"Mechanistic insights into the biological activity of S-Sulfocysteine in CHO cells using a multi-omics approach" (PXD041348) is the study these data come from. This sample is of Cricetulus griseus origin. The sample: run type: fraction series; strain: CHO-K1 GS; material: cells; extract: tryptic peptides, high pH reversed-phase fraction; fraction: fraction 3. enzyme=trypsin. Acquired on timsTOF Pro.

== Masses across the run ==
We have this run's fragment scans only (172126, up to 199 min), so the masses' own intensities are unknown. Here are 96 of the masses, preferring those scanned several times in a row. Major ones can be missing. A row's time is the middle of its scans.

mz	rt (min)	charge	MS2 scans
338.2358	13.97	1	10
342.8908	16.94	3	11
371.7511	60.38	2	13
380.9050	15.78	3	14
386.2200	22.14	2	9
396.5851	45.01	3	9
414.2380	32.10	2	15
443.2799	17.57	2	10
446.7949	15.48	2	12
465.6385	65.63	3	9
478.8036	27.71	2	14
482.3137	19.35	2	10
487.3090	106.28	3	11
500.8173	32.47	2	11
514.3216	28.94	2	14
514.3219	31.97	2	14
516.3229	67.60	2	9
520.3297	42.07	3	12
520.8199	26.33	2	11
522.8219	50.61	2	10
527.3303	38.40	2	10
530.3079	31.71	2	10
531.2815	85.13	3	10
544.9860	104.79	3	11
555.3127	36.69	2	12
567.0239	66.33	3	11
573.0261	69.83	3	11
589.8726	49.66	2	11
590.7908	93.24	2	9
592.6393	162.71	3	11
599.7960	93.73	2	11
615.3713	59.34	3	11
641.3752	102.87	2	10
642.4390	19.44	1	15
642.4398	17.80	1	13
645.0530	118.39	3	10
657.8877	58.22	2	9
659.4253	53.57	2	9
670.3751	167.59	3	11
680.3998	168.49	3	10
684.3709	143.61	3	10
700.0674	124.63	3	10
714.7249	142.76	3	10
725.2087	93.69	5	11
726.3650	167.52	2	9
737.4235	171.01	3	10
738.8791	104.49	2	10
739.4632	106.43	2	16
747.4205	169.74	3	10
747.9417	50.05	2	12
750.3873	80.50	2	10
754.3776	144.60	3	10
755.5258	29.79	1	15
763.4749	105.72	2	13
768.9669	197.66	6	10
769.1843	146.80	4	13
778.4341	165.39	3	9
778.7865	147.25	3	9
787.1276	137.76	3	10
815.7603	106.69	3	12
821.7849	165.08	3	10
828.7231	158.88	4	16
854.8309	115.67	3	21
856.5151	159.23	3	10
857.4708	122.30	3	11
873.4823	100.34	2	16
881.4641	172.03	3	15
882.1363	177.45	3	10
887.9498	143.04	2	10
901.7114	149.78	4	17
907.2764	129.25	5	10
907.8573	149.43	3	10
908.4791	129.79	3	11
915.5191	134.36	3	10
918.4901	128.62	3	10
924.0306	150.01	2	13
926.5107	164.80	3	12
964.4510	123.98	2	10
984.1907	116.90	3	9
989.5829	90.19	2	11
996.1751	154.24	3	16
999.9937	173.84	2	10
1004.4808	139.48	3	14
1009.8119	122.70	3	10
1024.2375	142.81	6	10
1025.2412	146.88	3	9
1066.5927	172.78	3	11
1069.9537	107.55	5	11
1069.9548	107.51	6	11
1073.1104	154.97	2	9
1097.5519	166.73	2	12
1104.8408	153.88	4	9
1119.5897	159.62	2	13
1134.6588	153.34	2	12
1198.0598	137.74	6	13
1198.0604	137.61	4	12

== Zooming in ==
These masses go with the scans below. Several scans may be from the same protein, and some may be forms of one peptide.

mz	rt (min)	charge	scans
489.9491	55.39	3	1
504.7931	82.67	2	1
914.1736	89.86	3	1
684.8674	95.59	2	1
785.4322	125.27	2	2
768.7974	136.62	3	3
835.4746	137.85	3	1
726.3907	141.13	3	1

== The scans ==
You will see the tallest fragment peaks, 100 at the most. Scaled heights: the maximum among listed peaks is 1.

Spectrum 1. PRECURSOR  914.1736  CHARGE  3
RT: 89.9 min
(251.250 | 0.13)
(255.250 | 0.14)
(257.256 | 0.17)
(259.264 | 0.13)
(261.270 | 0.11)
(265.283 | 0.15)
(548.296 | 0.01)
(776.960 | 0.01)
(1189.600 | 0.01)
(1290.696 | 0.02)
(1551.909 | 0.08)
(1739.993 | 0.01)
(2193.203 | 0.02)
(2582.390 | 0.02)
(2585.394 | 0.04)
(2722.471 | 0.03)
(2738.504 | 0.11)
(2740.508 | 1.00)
Likeliest peptide: (+304.21)-ENPQLDTSPPC(+57.02)LGGSK(+304.21)K(+304.21)
Certainty: 0.60
Not ruled out: another sequence or form - 0.40
Fragment assignments: 2740.508 [parent] | 1551.909 [y9] | 2193.203 [y15] | 548.296 [b2] | 1739.993 [y11] | 1189.600 [b8]

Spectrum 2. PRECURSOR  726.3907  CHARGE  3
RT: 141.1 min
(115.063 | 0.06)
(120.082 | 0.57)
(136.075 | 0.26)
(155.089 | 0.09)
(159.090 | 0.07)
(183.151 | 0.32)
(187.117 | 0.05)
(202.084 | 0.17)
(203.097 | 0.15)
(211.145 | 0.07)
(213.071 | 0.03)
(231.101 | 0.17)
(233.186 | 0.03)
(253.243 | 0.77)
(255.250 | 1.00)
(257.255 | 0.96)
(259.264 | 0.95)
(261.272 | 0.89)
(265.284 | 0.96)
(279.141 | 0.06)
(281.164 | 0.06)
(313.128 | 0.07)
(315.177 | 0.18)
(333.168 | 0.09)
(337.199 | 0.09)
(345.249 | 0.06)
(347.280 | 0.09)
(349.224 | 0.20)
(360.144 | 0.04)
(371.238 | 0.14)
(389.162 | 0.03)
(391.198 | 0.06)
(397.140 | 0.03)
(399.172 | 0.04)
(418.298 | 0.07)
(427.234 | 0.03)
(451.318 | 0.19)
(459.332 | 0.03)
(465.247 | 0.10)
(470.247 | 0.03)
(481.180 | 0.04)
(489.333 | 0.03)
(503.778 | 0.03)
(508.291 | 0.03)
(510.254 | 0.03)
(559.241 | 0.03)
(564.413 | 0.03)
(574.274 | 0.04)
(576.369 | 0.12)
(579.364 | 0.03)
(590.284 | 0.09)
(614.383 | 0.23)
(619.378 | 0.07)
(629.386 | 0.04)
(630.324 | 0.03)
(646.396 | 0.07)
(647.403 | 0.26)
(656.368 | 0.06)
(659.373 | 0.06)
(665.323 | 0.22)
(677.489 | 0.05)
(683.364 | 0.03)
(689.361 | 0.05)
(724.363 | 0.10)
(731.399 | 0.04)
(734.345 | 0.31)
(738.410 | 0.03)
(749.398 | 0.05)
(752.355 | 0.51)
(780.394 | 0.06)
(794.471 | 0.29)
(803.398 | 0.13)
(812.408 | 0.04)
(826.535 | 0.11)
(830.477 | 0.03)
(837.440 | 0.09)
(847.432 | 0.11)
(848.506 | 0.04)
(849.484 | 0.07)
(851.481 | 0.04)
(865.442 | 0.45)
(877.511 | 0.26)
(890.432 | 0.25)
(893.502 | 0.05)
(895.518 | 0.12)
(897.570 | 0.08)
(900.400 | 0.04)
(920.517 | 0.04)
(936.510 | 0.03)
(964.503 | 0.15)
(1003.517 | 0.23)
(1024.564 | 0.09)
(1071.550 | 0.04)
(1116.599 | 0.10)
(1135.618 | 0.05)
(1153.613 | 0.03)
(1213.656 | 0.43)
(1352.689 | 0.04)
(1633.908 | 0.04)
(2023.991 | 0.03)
Likeliest peptide: (+304.21)-C(+57.02)AESLVPLLSNVNVSDR
Certainty: 0.99
Fragment assignments: 752.355 [b4] | 865.442 [b5] | 1213.656 [y11] | 734.345 [b4-H2O] | 890.432 [y8] | 1003.517 [y9] | 665.323 [b3] | 964.503 [b6] | 803.398 [y7] | 847.432 [b5-H2O] | 724.363 [a4] | 1116.599 [y10] | 465.247 [b1] | 590.284 [y5] | 837.440 [a5] | 689.361 [y6] | 936.510 [a6] | 508.291 [a2]
Likely co-fragmented peptide: (+304.21)-LASAFTEEQAVLYK(+304.21), 3+, precursor 726.75. Ions: 451.318 [y1] | 489.333 [b2] | 576.369 [b3] | 614.383 [y2] | 647.403 [b4] | 794.471 [b5] | 826.535 [y4] | 895.518 [b6] | 897.570 [y5] | 1024.564 [b7]

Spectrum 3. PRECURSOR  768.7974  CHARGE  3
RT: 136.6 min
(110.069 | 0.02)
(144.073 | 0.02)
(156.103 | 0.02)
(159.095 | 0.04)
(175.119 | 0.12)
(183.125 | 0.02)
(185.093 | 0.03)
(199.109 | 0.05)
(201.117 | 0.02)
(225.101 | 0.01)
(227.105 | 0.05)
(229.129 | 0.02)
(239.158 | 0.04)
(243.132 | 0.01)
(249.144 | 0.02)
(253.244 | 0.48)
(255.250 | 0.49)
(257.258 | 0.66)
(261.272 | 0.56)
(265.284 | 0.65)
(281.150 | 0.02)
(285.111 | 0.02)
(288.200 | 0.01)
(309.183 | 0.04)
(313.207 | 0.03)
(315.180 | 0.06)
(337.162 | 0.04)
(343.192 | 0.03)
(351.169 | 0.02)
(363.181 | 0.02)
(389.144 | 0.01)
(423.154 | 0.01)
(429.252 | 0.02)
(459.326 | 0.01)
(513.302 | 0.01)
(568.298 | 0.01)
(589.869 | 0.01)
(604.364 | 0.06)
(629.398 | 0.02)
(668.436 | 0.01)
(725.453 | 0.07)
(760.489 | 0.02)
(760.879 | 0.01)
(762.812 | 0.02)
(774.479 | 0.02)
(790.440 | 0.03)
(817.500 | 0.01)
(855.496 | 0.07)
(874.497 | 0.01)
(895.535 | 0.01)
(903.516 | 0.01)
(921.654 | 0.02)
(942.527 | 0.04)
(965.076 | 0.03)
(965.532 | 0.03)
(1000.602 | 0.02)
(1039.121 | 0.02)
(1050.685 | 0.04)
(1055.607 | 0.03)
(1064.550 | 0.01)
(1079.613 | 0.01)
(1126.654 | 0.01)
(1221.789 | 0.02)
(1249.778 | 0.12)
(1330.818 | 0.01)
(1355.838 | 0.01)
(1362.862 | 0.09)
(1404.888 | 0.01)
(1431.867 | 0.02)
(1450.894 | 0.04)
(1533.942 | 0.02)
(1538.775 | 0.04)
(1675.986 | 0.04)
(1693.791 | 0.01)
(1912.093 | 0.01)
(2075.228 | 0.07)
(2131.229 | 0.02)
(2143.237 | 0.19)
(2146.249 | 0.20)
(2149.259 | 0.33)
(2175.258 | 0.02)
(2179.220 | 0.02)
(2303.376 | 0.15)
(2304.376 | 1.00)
Likeliest peptide: (+304.21)-AK(+304.21)LEQALSPEVLELR
Certainty: 0.90
Fragment assignments: 2304.376 [parent] | 175.119 [y1] | 1249.778 [b6] | 1362.862 [b7] | 855.496 [y7] | 725.453 [b8 2+] | 1050.685 [b4] | 942.527 [y8] | 1675.986 [b10] | 1055.607 [y9] | 965.076 [y14 2+] | 921.654 [b3] | 629.398 [y5] | 1221.789 [a6] | 1431.867 [b8-H2O] | 589.869 [b5 2+] | 288.200 [y2] | 1126.654 [y10] | 1912.093 [y14-NH3] | 513.302 [y4-NH3]

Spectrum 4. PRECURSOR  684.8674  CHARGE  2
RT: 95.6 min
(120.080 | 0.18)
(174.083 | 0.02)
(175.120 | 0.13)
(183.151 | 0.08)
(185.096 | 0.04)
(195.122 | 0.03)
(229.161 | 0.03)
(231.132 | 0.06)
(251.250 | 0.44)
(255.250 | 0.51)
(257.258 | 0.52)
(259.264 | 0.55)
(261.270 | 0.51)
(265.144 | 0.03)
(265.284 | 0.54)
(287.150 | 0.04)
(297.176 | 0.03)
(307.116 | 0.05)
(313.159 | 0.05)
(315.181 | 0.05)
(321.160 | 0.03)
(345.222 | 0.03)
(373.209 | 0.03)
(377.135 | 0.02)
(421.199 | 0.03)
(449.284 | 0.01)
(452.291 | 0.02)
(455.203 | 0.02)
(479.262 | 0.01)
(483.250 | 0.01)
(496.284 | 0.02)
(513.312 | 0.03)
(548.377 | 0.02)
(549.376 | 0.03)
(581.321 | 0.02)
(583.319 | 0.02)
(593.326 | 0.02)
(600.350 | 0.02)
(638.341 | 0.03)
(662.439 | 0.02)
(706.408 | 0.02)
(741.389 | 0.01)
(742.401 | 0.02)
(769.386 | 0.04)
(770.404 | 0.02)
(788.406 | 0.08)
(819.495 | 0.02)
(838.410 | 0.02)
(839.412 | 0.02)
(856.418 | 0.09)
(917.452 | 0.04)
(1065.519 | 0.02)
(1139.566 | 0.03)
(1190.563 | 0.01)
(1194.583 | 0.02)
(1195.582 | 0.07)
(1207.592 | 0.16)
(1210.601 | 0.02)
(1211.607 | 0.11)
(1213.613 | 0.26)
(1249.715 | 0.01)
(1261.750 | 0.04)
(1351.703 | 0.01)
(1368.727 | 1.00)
Likeliest peptide: (+304.21)-FEGMSPLQR
Certainty: 0.90
Fragment assignments: 1368.727 [parent] | 120.080 [F immonium] | 175.120 [y1] | 856.418 [b5] | 788.406 [y7] | 917.452 [y8] | 769.386 [b4] | 638.341 [b3] | 513.312 [y4] | 600.350 [y5] | 581.321 [b2] | 770.404 [y7-H2O] | 496.284 [y4-NH3] | 583.319 [y5-NH3] | 452.291 [b1] | 838.410 [b5-H2O] | 741.389 [a4]

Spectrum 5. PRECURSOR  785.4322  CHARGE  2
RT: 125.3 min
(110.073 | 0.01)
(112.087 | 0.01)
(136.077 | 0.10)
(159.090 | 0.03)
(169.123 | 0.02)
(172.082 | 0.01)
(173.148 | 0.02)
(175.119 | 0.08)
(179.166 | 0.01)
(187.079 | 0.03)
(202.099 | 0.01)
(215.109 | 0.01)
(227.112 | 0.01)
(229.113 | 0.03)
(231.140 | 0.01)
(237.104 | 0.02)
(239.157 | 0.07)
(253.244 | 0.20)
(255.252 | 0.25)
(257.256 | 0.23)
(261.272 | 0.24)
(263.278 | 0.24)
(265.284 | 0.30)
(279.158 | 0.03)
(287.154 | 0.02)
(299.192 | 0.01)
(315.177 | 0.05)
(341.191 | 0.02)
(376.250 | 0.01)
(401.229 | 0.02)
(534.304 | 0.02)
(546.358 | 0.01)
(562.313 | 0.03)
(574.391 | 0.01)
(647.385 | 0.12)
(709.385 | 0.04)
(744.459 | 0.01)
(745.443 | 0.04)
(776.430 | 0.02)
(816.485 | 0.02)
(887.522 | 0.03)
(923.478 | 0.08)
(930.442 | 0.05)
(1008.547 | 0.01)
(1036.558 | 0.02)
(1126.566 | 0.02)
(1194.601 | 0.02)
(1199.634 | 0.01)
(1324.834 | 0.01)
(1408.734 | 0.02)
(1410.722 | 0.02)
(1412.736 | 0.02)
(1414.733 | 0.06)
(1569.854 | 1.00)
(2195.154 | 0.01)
Likeliest peptide: (+304.21)-AGEFVDLYVPR
Certainty: 0.90
Fragment assignments: 1569.854 [parent] | 647.385 [y5] | 136.077 [Y immonium] | 175.119 [y1] | 923.478 [b6] | 709.385 [b4] | 562.313 [b3] | 1036.558 [b7] | 776.430 [parent-H2O 2+] | 1194.601 [y10] | 534.304 [y4] | 1008.547 [y8] | 112.087 [R-NH3 immonium] | 1199.634 [b8] | 376.250 [b1]

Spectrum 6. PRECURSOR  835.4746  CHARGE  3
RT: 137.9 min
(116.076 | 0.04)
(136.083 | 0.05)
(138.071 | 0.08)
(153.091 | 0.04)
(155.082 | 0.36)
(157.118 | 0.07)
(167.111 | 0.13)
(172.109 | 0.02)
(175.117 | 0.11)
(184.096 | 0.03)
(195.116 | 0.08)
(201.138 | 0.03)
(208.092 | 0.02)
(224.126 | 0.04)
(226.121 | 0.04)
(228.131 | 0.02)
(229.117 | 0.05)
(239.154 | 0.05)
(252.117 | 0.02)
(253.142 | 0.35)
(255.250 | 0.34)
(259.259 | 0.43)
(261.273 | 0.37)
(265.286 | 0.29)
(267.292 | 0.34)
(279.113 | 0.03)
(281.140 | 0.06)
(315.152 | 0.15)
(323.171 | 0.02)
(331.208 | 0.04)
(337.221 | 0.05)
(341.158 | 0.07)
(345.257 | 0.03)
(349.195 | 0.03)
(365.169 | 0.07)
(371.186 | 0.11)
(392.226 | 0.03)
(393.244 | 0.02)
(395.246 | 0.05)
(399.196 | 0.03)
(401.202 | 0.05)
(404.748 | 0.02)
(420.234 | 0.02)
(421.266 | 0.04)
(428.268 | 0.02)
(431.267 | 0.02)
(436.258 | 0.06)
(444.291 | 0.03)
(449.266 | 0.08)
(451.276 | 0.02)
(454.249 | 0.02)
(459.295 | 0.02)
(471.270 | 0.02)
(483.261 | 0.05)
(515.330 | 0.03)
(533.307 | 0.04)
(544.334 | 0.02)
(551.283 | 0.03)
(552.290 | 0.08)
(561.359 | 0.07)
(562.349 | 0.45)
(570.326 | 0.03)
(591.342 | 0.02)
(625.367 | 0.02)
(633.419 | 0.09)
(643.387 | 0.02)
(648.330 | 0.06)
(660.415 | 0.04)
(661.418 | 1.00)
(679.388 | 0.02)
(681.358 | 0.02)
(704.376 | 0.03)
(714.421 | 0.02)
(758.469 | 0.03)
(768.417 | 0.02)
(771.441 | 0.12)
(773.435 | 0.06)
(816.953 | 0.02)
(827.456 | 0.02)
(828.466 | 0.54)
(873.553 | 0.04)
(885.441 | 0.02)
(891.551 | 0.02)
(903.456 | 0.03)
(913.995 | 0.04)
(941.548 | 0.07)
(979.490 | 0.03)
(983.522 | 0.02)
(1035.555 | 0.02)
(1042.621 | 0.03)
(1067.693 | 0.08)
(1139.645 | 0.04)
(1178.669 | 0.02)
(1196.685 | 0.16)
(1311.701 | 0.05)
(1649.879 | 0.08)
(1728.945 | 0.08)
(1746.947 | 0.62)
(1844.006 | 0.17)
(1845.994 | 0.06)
Likeliest peptide: (+304.21)-GSLVPPPGALDGPTLGGAQALGVR
Certainty: 0.99
Fragment assignments: 661.418 [b4] | 1746.947 [y19] | 828.466 [y9] | 562.349 [b3] | 155.082 [internal PG] | 1844.006 [y20] | 1196.685 [y13] | 771.441 [y8] | 175.117 [y1] | 633.419 [a4] | 1728.945 [y19-H2O] | 1649.879 [y18] | 449.266 [b2] | 941.548 [y10] | 1311.701 [y14] | 229.117 [internal LD] | 331.208 [y3] | 533.307 [internal PPPGAL] | 1139.645 [y12] | 913.995 [y20-NH3 2+] | 421.266 [a2] | 551.283 [internal PPGALD] | 444.291 [y4] | 704.376 [y15-NH3 2+] | 758.469 [b5] | 570.326 [y12 2+] | 515.330 [y5] | 714.421 [y7] | 643.387 [y6] | 323.171 [internal PPGA] | 228.131 [internal LGG] | 1178.669 [y13-H2O] | 544.334 [b3-H2O] | 768.417 [y17-NH3 2+]

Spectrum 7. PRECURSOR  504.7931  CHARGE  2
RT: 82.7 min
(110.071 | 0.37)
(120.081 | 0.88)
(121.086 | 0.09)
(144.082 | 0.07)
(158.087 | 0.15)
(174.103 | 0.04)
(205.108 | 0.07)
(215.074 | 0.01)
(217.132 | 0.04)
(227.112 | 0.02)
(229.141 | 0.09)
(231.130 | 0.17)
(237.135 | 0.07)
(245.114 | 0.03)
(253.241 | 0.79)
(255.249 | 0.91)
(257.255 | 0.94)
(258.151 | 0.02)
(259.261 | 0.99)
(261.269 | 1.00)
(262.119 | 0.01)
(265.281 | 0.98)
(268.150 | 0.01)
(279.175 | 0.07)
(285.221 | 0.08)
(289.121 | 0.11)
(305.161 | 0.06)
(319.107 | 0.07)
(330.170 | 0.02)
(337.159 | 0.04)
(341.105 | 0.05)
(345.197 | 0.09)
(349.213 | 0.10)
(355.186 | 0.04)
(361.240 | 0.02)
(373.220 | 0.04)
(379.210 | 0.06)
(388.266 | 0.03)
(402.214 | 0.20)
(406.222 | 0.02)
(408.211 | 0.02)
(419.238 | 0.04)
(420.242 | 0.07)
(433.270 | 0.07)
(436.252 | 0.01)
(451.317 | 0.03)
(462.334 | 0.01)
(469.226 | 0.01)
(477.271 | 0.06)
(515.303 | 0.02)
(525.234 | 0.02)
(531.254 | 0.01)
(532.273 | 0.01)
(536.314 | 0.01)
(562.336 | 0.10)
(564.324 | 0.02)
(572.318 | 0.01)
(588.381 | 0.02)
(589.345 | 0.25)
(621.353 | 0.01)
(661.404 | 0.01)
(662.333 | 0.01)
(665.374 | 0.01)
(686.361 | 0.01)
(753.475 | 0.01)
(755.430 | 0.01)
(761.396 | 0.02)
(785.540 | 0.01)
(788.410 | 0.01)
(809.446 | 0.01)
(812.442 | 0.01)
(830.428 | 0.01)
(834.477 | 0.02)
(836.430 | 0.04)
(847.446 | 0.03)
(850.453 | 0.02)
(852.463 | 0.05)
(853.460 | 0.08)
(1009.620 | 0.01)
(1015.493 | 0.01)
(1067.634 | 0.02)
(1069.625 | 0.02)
Likeliest peptide: unidentified

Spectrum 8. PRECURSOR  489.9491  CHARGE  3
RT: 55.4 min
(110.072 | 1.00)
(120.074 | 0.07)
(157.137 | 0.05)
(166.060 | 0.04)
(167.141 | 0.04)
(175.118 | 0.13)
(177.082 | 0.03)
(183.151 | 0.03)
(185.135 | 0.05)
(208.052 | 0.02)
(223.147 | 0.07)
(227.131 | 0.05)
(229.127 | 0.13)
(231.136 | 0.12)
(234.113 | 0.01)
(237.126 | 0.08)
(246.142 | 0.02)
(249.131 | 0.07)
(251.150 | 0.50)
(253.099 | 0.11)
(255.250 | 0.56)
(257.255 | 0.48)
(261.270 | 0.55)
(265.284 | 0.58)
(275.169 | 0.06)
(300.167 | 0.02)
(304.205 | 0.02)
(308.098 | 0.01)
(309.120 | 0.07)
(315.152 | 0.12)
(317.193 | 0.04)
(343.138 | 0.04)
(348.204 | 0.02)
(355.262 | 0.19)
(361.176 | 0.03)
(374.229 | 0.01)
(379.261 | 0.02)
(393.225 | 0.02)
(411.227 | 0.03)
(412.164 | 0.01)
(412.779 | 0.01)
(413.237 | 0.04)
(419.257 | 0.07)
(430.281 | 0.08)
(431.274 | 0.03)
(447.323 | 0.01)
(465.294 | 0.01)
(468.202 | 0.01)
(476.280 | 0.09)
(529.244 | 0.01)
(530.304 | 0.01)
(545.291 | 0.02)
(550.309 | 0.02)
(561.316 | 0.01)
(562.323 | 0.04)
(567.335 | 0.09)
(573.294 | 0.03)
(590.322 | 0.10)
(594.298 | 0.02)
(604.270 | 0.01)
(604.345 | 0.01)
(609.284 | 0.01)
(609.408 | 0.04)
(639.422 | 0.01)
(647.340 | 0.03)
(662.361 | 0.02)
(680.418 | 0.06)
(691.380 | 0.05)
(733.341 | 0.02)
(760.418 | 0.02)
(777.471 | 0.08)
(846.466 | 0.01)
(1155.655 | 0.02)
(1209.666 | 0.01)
Likeliest peptide: (+304.21)-NGNTPLHIAAR
Certainty: 0.99
Fragment assignments: 110.072 [H immonium] | 175.118 [y1] | 229.127 [y2-NH3] | 590.322 [b3] | 567.335 [y5] | 476.280 [b2] | 430.281 [y4] | 777.471 [y7] | 419.257 [b1] | 680.418 [y6] | 562.323 [a3] | 317.193 [y3] | 573.294 [b3-NH3] | 393.225 [internal HIAA] | 348.204 [internal PLH] | 550.309 [y5-NH3] | 300.167 [y3-NH3]

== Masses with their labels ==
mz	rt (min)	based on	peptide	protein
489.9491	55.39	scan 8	(+304.21)-NGNTPLHIAAR	Ankrd28
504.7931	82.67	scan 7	no label	-
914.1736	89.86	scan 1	(+304.21)-ENPQLDTSPPC(+57.02)LGGSK(+304.21)K(+304.21) (uncertain)	Bola1, if the peptide is right
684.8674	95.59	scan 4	(+304.21)-FEGMSPLQR	Bola1
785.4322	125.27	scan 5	(+304.21)-AGEFVDLYVPR	40S ribosomal protein S21 (G3HH76)
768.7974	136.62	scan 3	(+304.21)-AK(+304.21)LEQALSPEVLELR	Bola1
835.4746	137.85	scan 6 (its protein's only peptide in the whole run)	(+304.21)-GSLVPPPGALDGPTLGGAQALGVR	Mapkapk3 (rests on one peptide)
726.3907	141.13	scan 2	(+304.21)-C(+57.02)AESLVPLLSNVNVSDR	Ankrd28

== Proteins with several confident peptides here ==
- Scans 2 and 8: 2 peptides of Ankyrin repeat domain 28 (Ankrd28, A0A8C2LT32). These scans cover residues 152-168 and 368-378 of its 1083 residues.
- Scans 3 and 4: 2 peptides of BolA-like protein 1 (Bola1, A0A9J7H901). These scans cover residues 71-85 and 110-118 of its 170 residues. Scan 1 may belong here too.